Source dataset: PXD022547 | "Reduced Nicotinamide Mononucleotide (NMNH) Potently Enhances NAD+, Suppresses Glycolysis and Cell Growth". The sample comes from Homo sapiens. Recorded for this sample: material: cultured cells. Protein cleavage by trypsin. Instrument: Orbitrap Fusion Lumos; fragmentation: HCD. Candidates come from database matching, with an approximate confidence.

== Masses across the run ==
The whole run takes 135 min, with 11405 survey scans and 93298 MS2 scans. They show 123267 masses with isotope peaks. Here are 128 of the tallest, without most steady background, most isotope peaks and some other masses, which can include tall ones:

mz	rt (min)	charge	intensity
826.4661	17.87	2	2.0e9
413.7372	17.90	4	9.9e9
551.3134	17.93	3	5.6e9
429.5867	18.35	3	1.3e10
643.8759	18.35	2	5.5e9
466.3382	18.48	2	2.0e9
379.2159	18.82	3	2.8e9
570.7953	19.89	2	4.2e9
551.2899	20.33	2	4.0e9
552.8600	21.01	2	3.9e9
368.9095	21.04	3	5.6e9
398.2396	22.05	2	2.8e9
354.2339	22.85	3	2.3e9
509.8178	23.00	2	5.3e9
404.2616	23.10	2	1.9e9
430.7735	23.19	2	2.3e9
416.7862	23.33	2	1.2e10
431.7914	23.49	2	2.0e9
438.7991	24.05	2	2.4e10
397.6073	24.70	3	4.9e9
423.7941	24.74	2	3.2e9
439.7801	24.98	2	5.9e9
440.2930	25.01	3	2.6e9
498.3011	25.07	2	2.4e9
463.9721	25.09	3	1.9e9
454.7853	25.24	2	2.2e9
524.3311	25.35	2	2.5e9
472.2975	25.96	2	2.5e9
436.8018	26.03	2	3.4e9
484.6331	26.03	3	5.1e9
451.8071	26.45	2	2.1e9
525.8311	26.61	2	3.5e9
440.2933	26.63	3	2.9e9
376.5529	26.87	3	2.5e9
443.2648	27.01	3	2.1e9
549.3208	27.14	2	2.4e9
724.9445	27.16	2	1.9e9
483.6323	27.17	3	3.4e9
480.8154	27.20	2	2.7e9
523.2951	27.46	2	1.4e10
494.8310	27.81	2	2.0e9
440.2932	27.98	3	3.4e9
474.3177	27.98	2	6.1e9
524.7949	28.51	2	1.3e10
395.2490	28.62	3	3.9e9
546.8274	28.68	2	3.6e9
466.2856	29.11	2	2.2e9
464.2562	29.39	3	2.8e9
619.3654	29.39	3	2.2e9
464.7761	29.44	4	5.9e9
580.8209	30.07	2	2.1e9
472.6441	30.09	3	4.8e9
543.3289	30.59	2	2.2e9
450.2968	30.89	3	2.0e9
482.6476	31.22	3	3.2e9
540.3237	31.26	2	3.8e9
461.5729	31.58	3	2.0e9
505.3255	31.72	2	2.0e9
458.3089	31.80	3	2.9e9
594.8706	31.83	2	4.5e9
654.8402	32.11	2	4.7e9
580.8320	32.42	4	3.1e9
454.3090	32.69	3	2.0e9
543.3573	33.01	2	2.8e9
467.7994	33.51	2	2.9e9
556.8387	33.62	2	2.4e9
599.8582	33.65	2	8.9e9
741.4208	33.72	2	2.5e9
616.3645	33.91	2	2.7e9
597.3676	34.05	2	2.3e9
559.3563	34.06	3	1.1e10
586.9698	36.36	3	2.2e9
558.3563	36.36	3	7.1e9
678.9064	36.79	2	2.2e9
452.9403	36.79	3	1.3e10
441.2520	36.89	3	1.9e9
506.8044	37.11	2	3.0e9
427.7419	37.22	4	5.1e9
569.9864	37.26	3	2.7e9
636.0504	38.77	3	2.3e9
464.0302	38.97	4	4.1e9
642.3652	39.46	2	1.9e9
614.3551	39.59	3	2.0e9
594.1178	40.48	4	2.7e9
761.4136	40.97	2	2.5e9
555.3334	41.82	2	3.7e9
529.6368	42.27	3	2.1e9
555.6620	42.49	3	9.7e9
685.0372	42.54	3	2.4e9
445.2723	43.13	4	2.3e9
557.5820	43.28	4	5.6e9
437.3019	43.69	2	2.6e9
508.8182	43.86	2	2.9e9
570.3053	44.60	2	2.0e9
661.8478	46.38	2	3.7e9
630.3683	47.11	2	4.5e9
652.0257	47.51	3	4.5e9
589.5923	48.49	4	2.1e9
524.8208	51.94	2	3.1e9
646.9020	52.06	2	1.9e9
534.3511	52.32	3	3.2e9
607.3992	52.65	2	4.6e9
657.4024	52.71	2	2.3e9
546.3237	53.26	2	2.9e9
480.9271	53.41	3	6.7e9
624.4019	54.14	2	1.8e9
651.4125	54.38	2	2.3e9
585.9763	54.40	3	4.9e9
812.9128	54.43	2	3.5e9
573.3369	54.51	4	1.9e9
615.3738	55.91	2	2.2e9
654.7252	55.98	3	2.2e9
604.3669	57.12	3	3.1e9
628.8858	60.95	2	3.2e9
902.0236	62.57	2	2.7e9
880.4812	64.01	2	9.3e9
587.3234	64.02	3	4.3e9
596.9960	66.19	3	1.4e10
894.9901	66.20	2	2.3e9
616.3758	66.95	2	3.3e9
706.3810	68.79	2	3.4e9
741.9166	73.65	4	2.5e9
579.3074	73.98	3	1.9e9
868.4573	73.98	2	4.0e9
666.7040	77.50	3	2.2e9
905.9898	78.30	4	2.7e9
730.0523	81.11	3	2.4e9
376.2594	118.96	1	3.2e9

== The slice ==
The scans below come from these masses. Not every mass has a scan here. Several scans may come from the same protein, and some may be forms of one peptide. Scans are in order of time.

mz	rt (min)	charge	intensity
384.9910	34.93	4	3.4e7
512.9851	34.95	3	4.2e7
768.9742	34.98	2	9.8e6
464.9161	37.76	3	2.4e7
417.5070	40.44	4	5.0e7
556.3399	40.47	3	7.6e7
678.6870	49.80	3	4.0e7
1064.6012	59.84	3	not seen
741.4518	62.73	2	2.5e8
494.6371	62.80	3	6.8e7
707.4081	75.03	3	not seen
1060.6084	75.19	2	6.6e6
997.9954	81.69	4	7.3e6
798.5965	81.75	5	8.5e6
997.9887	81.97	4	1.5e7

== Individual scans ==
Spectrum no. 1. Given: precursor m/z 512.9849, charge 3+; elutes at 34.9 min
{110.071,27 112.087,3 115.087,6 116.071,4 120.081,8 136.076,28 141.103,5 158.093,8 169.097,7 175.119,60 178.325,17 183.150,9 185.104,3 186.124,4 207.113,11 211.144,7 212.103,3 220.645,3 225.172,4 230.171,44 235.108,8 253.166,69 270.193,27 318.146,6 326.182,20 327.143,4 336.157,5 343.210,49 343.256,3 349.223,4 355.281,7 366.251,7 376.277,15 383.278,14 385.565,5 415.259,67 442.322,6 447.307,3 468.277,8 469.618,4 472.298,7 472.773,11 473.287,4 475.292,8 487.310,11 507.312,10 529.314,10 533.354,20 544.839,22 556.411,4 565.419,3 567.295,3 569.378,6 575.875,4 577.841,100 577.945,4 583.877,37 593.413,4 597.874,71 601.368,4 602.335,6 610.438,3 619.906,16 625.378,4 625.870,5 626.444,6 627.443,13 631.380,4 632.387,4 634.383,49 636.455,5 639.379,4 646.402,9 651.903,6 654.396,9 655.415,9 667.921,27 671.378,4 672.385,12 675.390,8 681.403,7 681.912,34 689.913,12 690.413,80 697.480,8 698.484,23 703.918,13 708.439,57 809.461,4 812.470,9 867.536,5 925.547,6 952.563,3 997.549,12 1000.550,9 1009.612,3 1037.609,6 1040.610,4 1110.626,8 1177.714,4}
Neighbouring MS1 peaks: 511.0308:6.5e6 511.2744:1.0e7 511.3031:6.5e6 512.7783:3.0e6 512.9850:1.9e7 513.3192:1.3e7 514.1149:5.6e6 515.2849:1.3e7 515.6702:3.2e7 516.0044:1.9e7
Marked peaks: Imm-R-NH3 at 112.087 | internal-PA-CO at 141.103 | y1-NH3 at 158.093 | internal-PA at 169.097 | y1 at 175.119 | internal-LP-CO at 183.150 | internal-LP at 211.144 | intact tag at 230.171 | b2-NH3 at 253.166 | b2 at 270.193 | y3-NH3 at 326.182 | y3 at 343.210 | a3 at 355.281 | b3-NH3 at 366.251 | b3 at 383.278 | y8(3+) at 385.565 | y5(2+) at 415.259 | y6(2+) at 472.773 | y10(3+) at 475.292 | internal-K(tmt)E at 487.310 | precursor-NH3(3+) at 507.312 | y7(2+) at 529.314 | b7(2+) at 533.354 | a5 at 565.419 | y8(2+) at 577.841 | b5 at 593.413 | b8(2+) at 597.874 | internal-DK(tmt)E at 602.335 | y9-H2O(2+) at 625.378 | y9-NH3(2+) at 625.870 | y9(2+) at 634.383 | b9(2+) at 646.402 | y10-NH3(2+) at 703.918 | b6 at 708.439 | internal-PLDK(tmt)E at 812.470 | b8-NH3 at 1177.714
Candidates: {"LRLPLDK(tmt)EPAR": "99%"}

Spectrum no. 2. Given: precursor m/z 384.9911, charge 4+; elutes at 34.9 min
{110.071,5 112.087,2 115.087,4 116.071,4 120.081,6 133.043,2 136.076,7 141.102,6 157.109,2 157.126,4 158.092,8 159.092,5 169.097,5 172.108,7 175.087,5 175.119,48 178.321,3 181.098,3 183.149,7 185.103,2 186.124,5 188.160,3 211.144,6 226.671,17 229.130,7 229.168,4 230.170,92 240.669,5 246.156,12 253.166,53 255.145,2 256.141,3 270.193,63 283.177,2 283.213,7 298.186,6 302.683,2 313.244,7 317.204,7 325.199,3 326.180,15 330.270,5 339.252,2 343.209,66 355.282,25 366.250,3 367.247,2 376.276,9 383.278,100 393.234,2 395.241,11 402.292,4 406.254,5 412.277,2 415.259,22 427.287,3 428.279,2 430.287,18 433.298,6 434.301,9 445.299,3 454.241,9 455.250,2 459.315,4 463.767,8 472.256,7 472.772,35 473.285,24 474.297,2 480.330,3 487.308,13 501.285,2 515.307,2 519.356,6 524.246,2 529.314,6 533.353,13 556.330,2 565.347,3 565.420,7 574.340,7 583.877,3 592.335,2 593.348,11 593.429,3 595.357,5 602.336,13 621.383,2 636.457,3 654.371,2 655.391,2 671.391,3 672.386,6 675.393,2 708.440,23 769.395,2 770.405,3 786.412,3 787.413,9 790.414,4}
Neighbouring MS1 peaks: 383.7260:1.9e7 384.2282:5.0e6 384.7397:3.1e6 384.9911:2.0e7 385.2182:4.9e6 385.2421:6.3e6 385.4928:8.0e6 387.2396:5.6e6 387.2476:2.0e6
The same neutral mass as scan 1, in a different charge state and at about the same time. Shared peaks include that scan's b3, b6, b7(2+), y1, y3, y5(2+), y6(2+) and y7(2+).
Marked peaks: Imm-R-NH3 at 112.087 | internal-PA-CO at 141.102 | y1-H2O at 157.109 | y1-NH3 at 158.092 | internal-PA at 169.097 | y3(2+) at 172.108 | y1 at 175.119 | internal-LP-CO at 183.149 | internal-LP at 211.144 | y2-NH3 at 229.130 | intact tag at 230.170 | b4(2+) at 240.669 | y2 at 246.156 | b2-NH3 at 253.166 | b2 at 270.193 | y3-H2O at 325.199 | y3-NH3 at 326.180 | y3 at 343.209 | a3 at 355.282 | b3-NH3 at 366.250 | internal-RLP at 367.247 | b3 at 383.278 | y5-H2O(2+) at 406.254 | y5(2+) at 415.259 | y4-H2O at 454.241 | internal-K(tmt)E-CO at 459.315 | y6-H2O(2+) at 463.767 | y4 at 472.256 | y6(2+) at 472.772 | b4 at 480.330 | internal-K(tmt)E at 487.308 | y7(2+) at 529.314 | b7(2+) at 533.353 | internal-DK(tmt)E at 602.336 | b6 at 708.440
Candidates: {"LRLPLDK(tmt)EPAR": "99%"}

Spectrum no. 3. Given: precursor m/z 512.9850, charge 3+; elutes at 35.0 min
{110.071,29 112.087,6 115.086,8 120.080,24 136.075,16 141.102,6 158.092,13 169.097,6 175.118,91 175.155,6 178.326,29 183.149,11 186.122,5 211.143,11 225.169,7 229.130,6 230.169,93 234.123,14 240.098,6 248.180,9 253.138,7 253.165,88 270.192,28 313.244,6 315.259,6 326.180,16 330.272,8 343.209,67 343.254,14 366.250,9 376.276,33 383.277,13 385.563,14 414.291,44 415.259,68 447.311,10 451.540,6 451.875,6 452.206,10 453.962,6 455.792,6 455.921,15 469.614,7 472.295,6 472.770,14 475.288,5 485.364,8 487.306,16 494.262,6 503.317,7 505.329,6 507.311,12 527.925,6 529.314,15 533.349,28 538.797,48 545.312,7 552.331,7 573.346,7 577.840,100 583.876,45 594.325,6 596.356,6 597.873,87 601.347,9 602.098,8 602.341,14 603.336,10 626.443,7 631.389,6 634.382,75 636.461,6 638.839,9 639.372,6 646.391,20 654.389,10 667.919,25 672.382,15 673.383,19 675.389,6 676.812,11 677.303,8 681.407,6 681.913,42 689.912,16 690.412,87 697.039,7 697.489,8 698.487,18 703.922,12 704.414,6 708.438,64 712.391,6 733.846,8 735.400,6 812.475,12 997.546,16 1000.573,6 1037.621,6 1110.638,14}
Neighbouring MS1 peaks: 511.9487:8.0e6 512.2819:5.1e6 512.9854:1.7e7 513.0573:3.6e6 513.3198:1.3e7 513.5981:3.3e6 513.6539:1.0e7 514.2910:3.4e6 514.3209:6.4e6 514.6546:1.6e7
Same precursor as scan 1 and at about the same time. Shared peaks include scan 1's y3, y5(2+), y6(2+), y7(2+), y8(2+), y8(3+), y9(2+) and y10(3+).
Marked peaks: Imm-R-NH3 at 112.087 | internal-PA-CO at 141.102 | y1-NH3 at 158.092 | internal-PA at 169.097 | y1 at 175.118 | internal-LP-CO at 183.149 | internal-LP at 211.143 | y2-NH3 at 229.130 | intact tag at 230.169 | b2-NH3 at 253.165 | b2 at 270.192 | y3-NH3 at 326.180 | y3 at 343.209 | b3-NH3 at 366.250 | b3 at 383.277 | y8(3+) at 385.563 | y5(2+) at 415.259 | y6(2+) at 472.770 | y10(3+) at 475.288 | internal-K(tmt)E at 487.306 | precursor-NH3(3+) at 507.311 | y7(2+) at 529.314 | b7(2+) at 533.349 | y8(2+) at 577.840 | b8(2+) at 597.873 | y9(2+) at 634.382 | b9(2+) at 646.391 | b10(2+) at 681.913 | y10-NH3(2+) at 703.922 | b6 at 708.438 | y5-NH3 at 812.475
Candidates: {"LRLPLDK(tmt)EPAR": "99%"}

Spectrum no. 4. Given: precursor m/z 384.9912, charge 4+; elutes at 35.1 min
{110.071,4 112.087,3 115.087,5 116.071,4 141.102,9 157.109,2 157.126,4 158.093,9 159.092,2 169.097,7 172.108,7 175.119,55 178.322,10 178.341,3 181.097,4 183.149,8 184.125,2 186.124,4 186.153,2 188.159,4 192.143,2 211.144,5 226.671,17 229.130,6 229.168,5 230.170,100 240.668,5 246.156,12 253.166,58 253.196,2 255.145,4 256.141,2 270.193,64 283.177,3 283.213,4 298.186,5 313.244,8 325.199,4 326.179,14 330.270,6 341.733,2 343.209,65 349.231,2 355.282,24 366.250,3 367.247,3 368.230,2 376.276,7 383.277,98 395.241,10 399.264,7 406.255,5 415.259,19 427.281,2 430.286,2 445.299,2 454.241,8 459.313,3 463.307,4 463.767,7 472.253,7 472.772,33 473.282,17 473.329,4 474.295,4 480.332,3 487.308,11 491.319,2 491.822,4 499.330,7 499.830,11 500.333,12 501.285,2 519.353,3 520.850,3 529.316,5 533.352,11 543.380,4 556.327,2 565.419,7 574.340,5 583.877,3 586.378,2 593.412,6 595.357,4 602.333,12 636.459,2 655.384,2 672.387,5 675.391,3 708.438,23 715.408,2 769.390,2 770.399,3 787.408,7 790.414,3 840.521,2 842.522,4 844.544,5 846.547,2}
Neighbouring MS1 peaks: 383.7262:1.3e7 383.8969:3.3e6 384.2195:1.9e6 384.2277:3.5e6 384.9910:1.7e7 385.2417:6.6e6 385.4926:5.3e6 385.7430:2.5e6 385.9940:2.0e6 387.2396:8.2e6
Same precursor as scan 2 and at about the same time. Shared peaks include scan 2's y1, y2, y3, y3(2+), y4, y5(2+), y6(2+) and y7(2+).
Marked peaks: Imm-R-NH3 at 112.087 | internal-PA-CO at 141.102 | y1-H2O at 157.109 | y1-NH3 at 158.093 | internal-PA at 169.097 | y3(2+) at 172.108 | y1 at 175.119 | internal-LP-CO at 183.149 | b3(2+) at 192.143 | internal-LP at 211.144 | y2-NH3 at 229.130 | intact tag at 230.170 | b4(2+) at 240.668 | y2 at 246.156 | b2-NH3 at 253.166 | b2 at 270.193 | y3-H2O at 325.199 | y3-NH3 at 326.179 | y3 at 343.209 | a3 at 355.282 | b3-NH3 at 366.250 | internal-RLP at 367.247 | b3 at 383.277 | y5-H2O(2+) at 406.255 | y5(2+) at 415.259 | y4-H2O at 454.241 | internal-K(tmt)E-CO at 459.313 | b4-NH3 at 463.307 | y6-H2O(2+) at 463.767 | y4 at 472.253 | y6(2+) at 472.772 | b4 at 480.332 | internal-K(tmt)E at 487.308 | y7(2+) at 529.316 | b7(2+) at 533.352 | a5 at 565.419 | internal-LDK(tmt) at 586.378 | b5 at 593.412 | internal-DK(tmt)E at 602.333 | b6 at 708.438
Candidates: {"LRLPLDK(tmt)EPAR": "99%"}

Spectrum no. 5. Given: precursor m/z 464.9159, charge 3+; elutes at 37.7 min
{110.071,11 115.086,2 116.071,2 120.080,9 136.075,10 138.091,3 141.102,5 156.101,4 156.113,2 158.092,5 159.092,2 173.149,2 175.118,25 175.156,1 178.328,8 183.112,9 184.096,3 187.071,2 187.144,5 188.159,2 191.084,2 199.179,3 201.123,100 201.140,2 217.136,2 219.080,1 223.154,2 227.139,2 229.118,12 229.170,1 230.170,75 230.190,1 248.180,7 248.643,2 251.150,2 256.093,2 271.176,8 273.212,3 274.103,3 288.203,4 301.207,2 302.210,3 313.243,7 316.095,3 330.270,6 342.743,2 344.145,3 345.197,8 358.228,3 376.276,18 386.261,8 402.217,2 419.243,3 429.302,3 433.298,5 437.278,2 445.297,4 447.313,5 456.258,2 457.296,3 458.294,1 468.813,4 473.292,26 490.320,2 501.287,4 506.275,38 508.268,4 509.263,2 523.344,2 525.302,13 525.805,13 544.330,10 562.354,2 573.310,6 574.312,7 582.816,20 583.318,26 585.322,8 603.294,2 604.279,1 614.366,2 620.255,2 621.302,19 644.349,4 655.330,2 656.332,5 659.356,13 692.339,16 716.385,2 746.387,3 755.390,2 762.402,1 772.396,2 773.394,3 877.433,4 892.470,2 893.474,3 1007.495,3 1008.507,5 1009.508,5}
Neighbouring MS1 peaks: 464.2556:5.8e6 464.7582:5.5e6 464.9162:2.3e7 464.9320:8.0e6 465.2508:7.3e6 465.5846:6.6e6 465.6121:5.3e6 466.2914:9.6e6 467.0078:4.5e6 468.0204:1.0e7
Marked peaks: y1-NH3 at 158.092 | y1 at 175.118 | a2 at 201.123 | b2 at 229.118 | intact tag at 230.170 | internal-ADS-H2O at 256.093 | y2-NH3 at 271.176 | internal-ADS at 274.103 | y2 at 288.203 | b3 at 344.145 | y3-NH3 at 402.217 | y3 at 419.243 | y4 at 506.275 | y7(2+) at 525.302 | y7(2+) 13C at 525.805 | internal-DK(tmt)A at 544.330 | y8(2+) at 582.816 | y8(2+) 13C at 583.318 | y5-H2O at 603.294 | y5-NH3 at 604.279 | y5 at 621.302 | internal-DK(tmt)AD at 659.356 | y6 at 692.339
Candidates: {"DLDK(tmt)ADSMIR": "99%"}

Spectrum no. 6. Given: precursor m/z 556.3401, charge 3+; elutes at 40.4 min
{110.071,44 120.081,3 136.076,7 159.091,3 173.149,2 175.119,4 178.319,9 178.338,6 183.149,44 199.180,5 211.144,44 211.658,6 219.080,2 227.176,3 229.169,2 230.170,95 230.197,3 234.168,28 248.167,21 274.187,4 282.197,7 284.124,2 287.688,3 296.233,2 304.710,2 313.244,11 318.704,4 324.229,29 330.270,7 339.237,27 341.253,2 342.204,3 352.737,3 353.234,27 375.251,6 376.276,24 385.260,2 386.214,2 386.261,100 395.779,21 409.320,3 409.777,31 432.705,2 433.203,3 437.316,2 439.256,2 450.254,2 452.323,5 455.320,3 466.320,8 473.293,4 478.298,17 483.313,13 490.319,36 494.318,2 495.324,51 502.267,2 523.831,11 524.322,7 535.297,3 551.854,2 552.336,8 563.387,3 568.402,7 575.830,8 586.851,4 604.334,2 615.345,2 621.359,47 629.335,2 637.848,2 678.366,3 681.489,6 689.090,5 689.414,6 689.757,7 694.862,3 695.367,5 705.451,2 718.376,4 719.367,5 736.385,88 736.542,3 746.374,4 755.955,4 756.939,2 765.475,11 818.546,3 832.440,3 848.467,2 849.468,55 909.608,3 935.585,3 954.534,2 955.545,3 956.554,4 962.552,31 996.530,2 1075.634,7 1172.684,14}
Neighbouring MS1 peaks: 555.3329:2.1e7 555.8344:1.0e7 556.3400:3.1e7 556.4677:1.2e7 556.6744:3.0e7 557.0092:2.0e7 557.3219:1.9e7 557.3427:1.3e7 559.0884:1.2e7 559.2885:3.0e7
Marked peaks: Imm-H at 110.071 | internal-PL-CO at 183.149 | internal-LL-CO at 199.180 | internal-PL at 211.144 | internal-LL at 227.176 | intact tag at 230.170 | b2(2+) at 248.167 | b3-H2O(2+) at 287.688 | internal-PLL at 324.229 | internal-LID at 342.204 | b4(2+) at 353.234 | y1 at 376.276 | b5(2+) at 409.777 | internal-PLLI at 437.316 | internal-K(tmt)P at 455.320 | b6(2+) at 466.320 | y2-NH3 at 473.293 | b2-NH3 at 478.298 | y2 at 490.319 | b2 at 495.324 | b7(2+) at 523.831 | internal-PLLID at 552.336 | internal-K(tmt)PL at 568.402 | y8(2+) at 586.851 | y3-NH3 at 604.334 | y3 at 621.359 | internal-K(tmt)PLL at 681.489 | y4-H2O at 718.376 | y4-NH3 at 719.367 | y4 at 736.385 | y9(2+) at 765.475 | b5 at 818.546 | y5-NH3 at 832.440 | y5 at 849.468 | y6 at 962.552 | y7 at 1075.634 | y8 at 1172.684
Candidates: {"HK(tmt)PLLIDMNK(tmt)": "99%"}

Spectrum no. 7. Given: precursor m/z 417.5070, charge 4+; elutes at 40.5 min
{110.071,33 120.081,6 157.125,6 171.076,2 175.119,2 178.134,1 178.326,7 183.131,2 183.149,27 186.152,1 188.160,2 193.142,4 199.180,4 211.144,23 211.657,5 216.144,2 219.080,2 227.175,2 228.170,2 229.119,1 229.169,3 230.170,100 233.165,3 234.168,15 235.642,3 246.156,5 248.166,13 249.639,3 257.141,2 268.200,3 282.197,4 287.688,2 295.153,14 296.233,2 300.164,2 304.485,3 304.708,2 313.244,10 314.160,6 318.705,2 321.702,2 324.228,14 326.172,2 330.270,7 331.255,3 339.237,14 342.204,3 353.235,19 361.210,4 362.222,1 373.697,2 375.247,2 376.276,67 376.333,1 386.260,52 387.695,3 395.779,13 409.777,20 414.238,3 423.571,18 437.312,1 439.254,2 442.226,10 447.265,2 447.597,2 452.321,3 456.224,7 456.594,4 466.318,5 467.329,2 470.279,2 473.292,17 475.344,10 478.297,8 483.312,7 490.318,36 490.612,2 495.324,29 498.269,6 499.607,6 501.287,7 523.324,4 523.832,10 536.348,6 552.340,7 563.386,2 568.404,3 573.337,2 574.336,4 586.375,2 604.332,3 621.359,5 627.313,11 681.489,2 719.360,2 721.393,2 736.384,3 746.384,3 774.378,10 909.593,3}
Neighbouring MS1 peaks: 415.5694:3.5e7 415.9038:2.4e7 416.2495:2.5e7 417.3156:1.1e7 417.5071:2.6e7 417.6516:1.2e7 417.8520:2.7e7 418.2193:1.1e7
The same neutral mass as scan 6, in a different charge state and at about the same time. Recurring here: that scan's b4(2+), b5(2+), b6(2+), b7(2+), y1, y2, y3 and y4.
Marked peaks: Imm-H at 110.071 | intact tag at 230.170 | b2(2+) at 248.166 | b3-H2O(2+) at 287.688 | internal-PLL at 324.228 | internal-LID at 342.204 | b4(2+) at 353.235 | y1 at 376.276 | b5(2+) at 409.777 | internal-PLLI at 437.312 | b6(2+) at 466.318 | a2 at 467.329 | y2-NH3 at 473.292 | b2-NH3 at 478.297 | y2 at 490.318 | b2 at 495.324 | b7(2+) at 523.832 | internal-PLLID at 552.340 | internal-K(tmt)PL at 568.404 | y3-NH3 at 604.332 | y3 at 621.359 | internal-K(tmt)PLL at 681.489 | y4-NH3 at 719.360 | y4 at 736.384
Candidates: {"HK(tmt)PLLIDMNK(tmt)": "99%"}

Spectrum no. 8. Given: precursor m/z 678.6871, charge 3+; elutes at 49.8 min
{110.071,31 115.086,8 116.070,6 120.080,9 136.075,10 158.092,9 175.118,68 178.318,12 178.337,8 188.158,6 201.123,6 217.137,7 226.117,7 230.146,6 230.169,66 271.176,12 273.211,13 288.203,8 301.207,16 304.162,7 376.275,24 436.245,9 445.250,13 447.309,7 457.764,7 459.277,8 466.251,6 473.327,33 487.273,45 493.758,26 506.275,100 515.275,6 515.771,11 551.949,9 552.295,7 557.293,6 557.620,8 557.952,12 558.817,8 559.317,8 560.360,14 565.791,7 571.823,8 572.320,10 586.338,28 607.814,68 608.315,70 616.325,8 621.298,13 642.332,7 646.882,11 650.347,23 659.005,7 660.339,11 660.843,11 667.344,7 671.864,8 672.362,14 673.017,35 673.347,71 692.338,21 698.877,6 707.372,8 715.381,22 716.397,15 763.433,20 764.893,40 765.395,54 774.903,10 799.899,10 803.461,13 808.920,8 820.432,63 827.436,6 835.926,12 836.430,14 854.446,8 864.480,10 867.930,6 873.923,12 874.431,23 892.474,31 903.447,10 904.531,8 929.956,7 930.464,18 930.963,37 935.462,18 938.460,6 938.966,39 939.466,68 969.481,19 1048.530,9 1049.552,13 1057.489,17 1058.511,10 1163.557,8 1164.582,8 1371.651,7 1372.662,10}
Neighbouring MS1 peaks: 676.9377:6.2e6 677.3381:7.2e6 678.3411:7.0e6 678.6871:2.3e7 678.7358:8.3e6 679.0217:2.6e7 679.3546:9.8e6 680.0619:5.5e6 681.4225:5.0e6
Against scan 5, the neutral mass is about 641.31 Da heavier. The peaks in common include scan 5's y1, y2, y4, y5 and y6.
Marked peaks: y1-NH3 at 158.092 | y1 at 175.118 | intact tag at 230.169 | y2-NH3 at 271.176 | y2 at 288.203 | y4 at 506.275 | y5 at 621.298 | b6 at 642.332 | b10(2+) at 671.864 | precursor-NH3(3+) at 673.017 | precursor-NH3(3+) 13C at 673.347 | y6 at 692.338 | b11-NH3(2+) at 698.877 | b11(2+) at 707.372 | b12(2+) at 764.893 | b12(2+) 13C at 765.395 | b13-NH3(2+) at 799.899 | b14(2+) at 873.923 | b14(2+) 13C at 874.431 | b15(2+) at 930.464 | b15(2+) 13C at 930.963
Candidates: {"AGEVERDLDK(tmt)ADSMIR": "65%"}

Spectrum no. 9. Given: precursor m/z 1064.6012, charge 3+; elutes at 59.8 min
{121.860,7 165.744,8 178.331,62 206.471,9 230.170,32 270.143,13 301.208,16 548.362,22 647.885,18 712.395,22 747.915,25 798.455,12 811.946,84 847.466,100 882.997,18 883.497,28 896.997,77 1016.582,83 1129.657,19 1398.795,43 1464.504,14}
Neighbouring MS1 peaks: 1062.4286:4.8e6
Marked peaks: intact tag at 230.170 | internal-PAT at 270.143 | b1 at 301.208 | y3 at 548.362 | b7(2+) at 647.885 | b8(2+) at 712.395 | b9(2+) at 747.915 | b10(2+) at 811.946 | b11(2+) at 847.466 | b12(2+) at 896.997 | y7 at 1016.582 | y8 at 1129.657 | y11 at 1398.795
Candidates: {"(tmt)-AHEEQLK(tmt)EAQAVPATLPELEATK(tmt) at M+1": "90%"}

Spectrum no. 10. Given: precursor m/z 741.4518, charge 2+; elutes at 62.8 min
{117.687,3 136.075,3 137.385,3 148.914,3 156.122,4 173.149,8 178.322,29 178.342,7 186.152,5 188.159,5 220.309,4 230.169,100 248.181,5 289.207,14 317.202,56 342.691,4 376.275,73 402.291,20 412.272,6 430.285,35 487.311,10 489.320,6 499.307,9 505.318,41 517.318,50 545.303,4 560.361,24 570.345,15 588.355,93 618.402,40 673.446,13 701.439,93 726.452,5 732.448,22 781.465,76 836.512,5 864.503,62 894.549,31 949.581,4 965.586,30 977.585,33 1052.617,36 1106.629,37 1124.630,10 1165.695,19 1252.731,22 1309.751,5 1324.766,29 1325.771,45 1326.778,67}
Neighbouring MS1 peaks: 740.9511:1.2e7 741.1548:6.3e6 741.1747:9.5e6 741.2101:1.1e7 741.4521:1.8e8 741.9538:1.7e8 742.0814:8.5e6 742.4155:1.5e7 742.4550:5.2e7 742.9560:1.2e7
Marked peaks: Imm-Y at 136.075 | intact tag at 230.169 | a1 at 289.207 | b1 at 317.202 | y1 at 376.275 | a2 at 402.291 | b2-H2O at 412.272 | b2 at 430.285 | y2-H2O at 487.311 | a3 at 489.320 | b3-H2O at 499.307 | y2 at 505.318 | b3 at 517.318 | a4 at 560.361 | b4-H2O at 570.345 | b4 at 588.355 | y3 at 618.402 | a5 at 673.446 | b5 at 701.439 | precursor-H2O(2+) at 732.448 | y4 at 781.465 | a6 at 836.512 | b6 at 864.503 | y5 at 894.549 | y6 at 965.586 | b7 at 977.585 | y7 at 1052.617 | b8 at 1106.629 | y8 at 1165.695
Candidates: {"(tmt)-SLSAIYLEK(tmt)": "99%"}

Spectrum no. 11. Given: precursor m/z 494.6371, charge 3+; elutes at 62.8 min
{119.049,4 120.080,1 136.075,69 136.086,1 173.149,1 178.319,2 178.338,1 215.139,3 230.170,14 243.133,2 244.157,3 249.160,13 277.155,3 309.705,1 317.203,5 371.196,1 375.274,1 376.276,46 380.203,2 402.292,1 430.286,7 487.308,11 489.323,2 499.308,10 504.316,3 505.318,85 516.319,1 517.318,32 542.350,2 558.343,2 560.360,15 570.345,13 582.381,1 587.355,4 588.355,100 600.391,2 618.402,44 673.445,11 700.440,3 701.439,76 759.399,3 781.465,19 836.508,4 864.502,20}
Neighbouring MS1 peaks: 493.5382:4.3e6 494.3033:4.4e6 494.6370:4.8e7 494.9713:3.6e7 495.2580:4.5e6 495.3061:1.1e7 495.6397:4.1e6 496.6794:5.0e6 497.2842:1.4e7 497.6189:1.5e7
The same neutral mass as scan 10, in a different charge state and at about the same time. Shared peaks include that scan's b3, b4, b5, b6, y1, y2, y3 and y4.
Marked peaks: Imm-Y at 136.075 | internal-LE-CO at 215.139 | intact tag at 230.170 | internal-LE at 243.133 | y2-H2O(2+) at 244.157 | internal-IY-CO at 249.160 | internal-IY at 277.155 | y3(2+) at 309.705 | b1 at 317.203 | y1 at 376.276 | a2 at 402.292 | b2 at 430.286 | y2-H2O at 487.308 | a3 at 489.323 | b3-H2O at 499.308 | y2 at 505.318 | b3 at 517.318 | a4 at 560.360 | b4-H2O at 570.345 | b4 at 588.355 | y3-H2O at 600.391 | y3 at 618.402 | a5 at 673.445 | b5 at 701.439 | y4 at 781.465 | a6 at 836.508 | b6 at 864.502
Candidates: {"(tmt)-SLSAIYLEK(tmt)": "99%"}

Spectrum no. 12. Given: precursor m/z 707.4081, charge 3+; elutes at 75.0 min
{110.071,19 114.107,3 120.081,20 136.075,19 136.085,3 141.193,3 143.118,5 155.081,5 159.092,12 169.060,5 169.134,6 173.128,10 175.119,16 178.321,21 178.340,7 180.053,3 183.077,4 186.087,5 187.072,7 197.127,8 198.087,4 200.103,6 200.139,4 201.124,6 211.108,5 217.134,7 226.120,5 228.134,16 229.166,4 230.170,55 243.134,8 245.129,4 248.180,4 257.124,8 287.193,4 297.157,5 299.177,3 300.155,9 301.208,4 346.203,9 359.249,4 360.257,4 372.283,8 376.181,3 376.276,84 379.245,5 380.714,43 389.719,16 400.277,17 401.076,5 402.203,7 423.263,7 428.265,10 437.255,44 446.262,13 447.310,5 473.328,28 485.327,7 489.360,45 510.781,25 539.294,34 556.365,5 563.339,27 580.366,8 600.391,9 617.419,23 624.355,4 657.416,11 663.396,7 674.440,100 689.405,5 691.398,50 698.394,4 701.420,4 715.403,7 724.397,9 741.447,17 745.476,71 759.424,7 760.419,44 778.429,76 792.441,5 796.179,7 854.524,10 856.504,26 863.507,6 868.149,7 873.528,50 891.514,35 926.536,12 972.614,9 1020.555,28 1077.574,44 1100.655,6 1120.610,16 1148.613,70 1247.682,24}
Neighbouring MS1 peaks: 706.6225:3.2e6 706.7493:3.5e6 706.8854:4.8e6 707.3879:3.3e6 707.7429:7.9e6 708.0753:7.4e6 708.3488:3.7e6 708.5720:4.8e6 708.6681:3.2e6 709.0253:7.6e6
Marked peaks: Imm-Y at 136.075 | internal-EG-H2O at 169.060 | internal-SL-CO at 173.128 | internal-GQ at 186.087 | internal-EG at 187.072 | internal-QA at 200.103 | internal-VQ-CO at 200.139 | internal-SL at 201.124 | internal-VQ at 228.134 | intact tag at 230.170 | internal-LE at 243.134 | internal-QAG at 257.124 | b1 at 287.193 | internal-LEG at 300.155 | y1-NH3 at 359.249 | a2 at 372.283 | y1 at 376.276 | b2 at 400.277 | y2 at 489.360 | b3 at 563.339 | y3-NH3 at 600.391 | y3 at 617.419 | y4-NH3 at 657.416 | y4 at 674.440 | b4 at 691.398 | y5 at 745.476 | b5-H2O at 760.419 | b5 at 778.429 | y6-NH3 at 856.504 | y6 at 873.528 | b6 at 891.514 | b7 at 1020.555 | b8 at 1077.574 | y9 at 1100.655 | b9 at 1148.613 | b10 at 1247.682
Candidates: {"(tmt)-GIYQSLEGAVQAGQLK(tmt)": "99%"}

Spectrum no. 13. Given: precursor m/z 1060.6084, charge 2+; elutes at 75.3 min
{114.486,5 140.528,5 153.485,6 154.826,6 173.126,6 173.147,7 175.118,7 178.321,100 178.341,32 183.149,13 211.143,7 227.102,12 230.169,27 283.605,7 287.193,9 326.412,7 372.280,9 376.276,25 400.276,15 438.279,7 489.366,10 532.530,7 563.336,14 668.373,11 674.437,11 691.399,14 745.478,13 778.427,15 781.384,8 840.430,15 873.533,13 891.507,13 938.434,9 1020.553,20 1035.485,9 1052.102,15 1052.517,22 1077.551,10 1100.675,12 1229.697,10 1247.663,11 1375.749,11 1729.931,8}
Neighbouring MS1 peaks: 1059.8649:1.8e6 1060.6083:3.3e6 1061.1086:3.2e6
Same neutral mass as scan 12, at another charge and at about the same time. Recurring here: scan 12's b7, b10, y1, y2, y4, y5, y6 and y9.
Marked peaks: intact tag at 230.169 | b1 at 287.193 | a2 at 372.280 | y1 at 376.276 | b2 at 400.276 | y2 at 489.366 | b3 at 563.336 | y4 at 674.437 | b4 at 691.399 | y5 at 745.478 | b5 at 778.427 | y6 at 873.533 | b6 at 891.507 | b7 at 1020.553 | precursor-NH3(2+) at 1052.102 | y9 at 1100.675 | y10 at 1229.697 | b10 at 1247.663 | b11 at 1375.749
Candidates: {"(tmt)-GIYQSLEGAVQAGQLK(tmt)": "99%"}

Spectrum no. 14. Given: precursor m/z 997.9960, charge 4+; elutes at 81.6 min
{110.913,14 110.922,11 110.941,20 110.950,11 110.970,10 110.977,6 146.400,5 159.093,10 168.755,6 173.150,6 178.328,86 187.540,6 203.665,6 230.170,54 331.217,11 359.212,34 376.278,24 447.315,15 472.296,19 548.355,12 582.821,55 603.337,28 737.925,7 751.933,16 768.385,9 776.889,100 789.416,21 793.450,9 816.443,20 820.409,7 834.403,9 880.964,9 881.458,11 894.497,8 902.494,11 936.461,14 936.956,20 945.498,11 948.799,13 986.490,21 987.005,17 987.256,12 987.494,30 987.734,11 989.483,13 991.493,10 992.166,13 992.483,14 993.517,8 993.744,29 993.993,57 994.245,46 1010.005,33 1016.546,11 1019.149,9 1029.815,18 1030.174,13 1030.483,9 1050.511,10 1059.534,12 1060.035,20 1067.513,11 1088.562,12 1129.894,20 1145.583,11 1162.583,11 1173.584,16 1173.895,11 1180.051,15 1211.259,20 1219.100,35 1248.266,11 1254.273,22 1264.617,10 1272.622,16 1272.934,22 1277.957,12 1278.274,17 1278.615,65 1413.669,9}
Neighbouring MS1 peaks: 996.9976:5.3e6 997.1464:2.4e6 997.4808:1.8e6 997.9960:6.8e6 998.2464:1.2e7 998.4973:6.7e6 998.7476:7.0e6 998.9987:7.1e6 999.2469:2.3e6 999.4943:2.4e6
Marked peaks: Imm-W at 159.093 | intact tag at 230.170 | a1 at 331.217 | b1 at 359.212 | y1 at 376.278 | y2 at 447.315 | b2 at 472.296 | y3 at 548.355 | y8(2+) at 582.821 | b3 at 603.337 | b8(2+) at 751.933 | y11-NH3(2+) at 768.385 | y11(2+) at 776.889 | b4 at 789.416 | y5 at 793.450 | b9(2+) at 816.443 | y12(2+) at 834.403 | b10(2+) at 880.964 | b10(2+) 13C at 881.458 | y6 at 894.497 | b5 at 902.494 | y14(2+) at 936.461 | y14(2+) 13C at 936.956 | b11(2+) at 945.498 | y20(3+) at 948.799 | y7-NH3 at 991.493 | precursor-NH3(4+) at 993.744 | precursor-NH3(4+) 13C at 993.993 | precursor-NH3(4+) 13C2 at 994.245 | b12(2+) at 1010.005 | b6 at 1016.546 | y22(3+) at 1029.815 | y16(2+) at 1050.511 | b13(2+) at 1059.534 | b13(2+) 13C at 1060.035 | y23(3+) at 1067.513 | b7 at 1145.583 | b16(2+) at 1219.100 | y20-H2O(2+) at 1413.669
Candidates: {"(tmt)-ELMWLNEK(tmt)EEEEVGFDWSDRNTNMTAK(tmt)": "99%"}

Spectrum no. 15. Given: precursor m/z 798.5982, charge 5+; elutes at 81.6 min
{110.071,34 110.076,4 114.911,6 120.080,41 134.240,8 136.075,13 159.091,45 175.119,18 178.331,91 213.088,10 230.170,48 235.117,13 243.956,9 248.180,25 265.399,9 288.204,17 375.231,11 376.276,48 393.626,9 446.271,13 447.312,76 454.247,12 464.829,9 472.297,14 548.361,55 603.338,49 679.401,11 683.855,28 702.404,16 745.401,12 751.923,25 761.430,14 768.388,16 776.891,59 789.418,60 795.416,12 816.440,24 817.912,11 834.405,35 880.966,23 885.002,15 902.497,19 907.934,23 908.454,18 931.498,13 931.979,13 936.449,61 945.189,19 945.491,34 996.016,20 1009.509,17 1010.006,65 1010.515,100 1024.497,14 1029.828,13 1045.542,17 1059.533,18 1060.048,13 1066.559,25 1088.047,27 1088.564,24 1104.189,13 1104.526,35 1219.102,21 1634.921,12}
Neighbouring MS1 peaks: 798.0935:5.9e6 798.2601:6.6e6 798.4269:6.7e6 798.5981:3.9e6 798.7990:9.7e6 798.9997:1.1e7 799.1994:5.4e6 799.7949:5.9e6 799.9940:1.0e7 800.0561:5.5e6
The same neutral mass as scan 14, in a different charge state and at about the same time. The peaks in common include scan 14's b16(2+), y1, y2, y3, y11(2+), y12(2+), y14(2+) and y22(3+).
Marked peaks: Imm-F at 120.080 | Imm-W at 159.091 | intact tag at 230.170 | y1 at 376.276 | y2 at 447.312 | b2 at 472.297 | y3 at 548.361 | b3 at 603.338 | y4 at 679.401 | y10(2+) at 683.855 | b8(2+) at 751.923 | y11-NH3(2+) at 768.388 | y11(2+) at 776.891 | b4 at 789.418 | b9(2+) at 816.440 | y12(2+) at 834.405 | b10(2+) at 880.966 | b5 at 902.497 | y13(2+) at 907.934 | y14(2+) at 936.449 | b11(2+) at 945.491 | b12(2+) at 1010.006 | b12(2+) 13C at 1010.515 | y22(3+) at 1029.828 | b13(2+) at 1059.533 | b14(2+) at 1088.047 | b23(3+) at 1104.189 | b23(3+) 13C at 1104.526 | b16(2+) at 1219.102
Candidates: {"(tmt)-ELMWLNEK(tmt)EEEEVGFDWSDRNTNMTAK(tmt)": "99%"}

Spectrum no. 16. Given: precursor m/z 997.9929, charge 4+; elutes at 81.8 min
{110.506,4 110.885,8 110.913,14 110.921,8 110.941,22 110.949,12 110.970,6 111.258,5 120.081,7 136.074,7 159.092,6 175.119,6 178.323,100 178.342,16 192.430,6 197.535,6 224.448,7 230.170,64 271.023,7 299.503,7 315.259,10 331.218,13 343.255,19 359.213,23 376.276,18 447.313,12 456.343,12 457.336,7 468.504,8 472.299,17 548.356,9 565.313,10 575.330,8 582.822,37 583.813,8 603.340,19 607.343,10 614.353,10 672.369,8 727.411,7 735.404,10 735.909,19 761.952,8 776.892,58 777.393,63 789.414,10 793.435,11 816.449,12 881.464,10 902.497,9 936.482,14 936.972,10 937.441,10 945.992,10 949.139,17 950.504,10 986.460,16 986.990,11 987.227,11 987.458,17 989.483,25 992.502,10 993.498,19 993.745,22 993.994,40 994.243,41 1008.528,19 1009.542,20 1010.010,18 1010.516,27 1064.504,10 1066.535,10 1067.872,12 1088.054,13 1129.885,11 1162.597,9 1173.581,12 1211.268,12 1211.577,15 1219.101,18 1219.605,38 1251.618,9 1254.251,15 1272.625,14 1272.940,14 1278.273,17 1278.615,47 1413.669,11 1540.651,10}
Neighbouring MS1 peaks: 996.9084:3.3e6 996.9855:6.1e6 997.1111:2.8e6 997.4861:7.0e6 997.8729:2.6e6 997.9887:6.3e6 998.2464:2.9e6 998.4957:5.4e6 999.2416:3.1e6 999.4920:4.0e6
The same neutral mass as scan 15, in a different charge state and at about the same time. Shared peaks include that scan's b9(2+), b12(2+), b14(2+), b16(2+), y1, y2, y3 and y11(2+).
Marked peaks: Imm-F at 120.081 | Imm-W at 159.092 | intact tag at 230.170 | a1 at 331.218 | b1 at 359.213 | y1 at 376.276 | y2 at 447.313 | b2 at 472.299 | y3 at 548.356 | y8(2+) at 582.822 | b3 at 603.340 | y11(2+) at 776.892 | y11(2+) 13C at 777.393 | b4 at 789.414 | y5 at 793.435 | b9(2+) at 816.449 | b5 at 902.497 | b11-H2O(2+) at 936.482 | b11-NH3(2+) at 936.972 | precursor-H2O(4+) at 993.498 | precursor-NH3(4+) at 993.745 | precursor-NH3(4+) 13C at 993.994 | precursor-NH3(4+) 13C2 at 994.243 | y7 at 1008.528 | b12(2+) at 1010.010 | b12(2+) 13C at 1010.516 | b14(2+) at 1088.054 | b16(2+) at 1219.101 | b16(2+) 13C at 1219.605 | y20-H2O(2+) at 1413.669
Candidates: {"(tmt)-ELMWLNEK(tmt)EEEEVGFDWSDRNTNMTAK(tmt)": "99%"}

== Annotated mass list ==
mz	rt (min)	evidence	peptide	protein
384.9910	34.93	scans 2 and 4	LRLPLDK(tmt)EPAR	PLEC
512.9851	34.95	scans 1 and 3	LRLPLDK(tmt)EPAR	PLEC
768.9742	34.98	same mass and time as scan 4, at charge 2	LRLPLDK(tmt)EPAR	PLEC
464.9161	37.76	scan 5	DLDK(tmt)ADSMIR	PLEC
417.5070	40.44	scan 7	HK(tmt)PLLIDMNK(tmt)	PLEC
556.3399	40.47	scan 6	HK(tmt)PLLIDMNK(tmt)	PLEC
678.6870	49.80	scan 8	AGEVERDLDK(tmt)ADSMIR (uncertain)	PLEC, if the peptide is right
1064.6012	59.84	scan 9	(tmt)-AHEEQLK(tmt)EAQAVPATLPELEATK(tmt) at M+1	PLEC
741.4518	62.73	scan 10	(tmt)-SLSAIYLEK(tmt)	PLEC
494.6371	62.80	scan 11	(tmt)-SLSAIYLEK(tmt)	PLEC
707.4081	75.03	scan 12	(tmt)-GIYQSLEGAVQAGQLK(tmt)	PLEC
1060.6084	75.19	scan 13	(tmt)-GIYQSLEGAVQAGQLK(tmt)	PLEC
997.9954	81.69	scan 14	(tmt)-ELMWLNEK(tmt)EEEEVGFDWSDRNTNMTAK(tmt)	PLEC
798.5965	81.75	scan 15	(tmt)-ELMWLNEK(tmt)EEEEVGFDWSDRNTNMTAK(tmt)	PLEC
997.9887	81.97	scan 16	(tmt)-ELMWLNEK(tmt)EEEEVGFDWSDRNTNMTAK(tmt)	PLEC

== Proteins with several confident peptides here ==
- Scans 1, 2, 3, 4, 5, 6, 7, 9, 10, 11, 12, 13, 14, 15 and 16: 7 peptides of Plectin (PLEC, Q15149). These scans cover residues 337-346, 478-493, 578-587, 765-791, 1144-1154, 1216-1224 and 1244-1266 of its 4684 residues. Scan 8 may belong here too.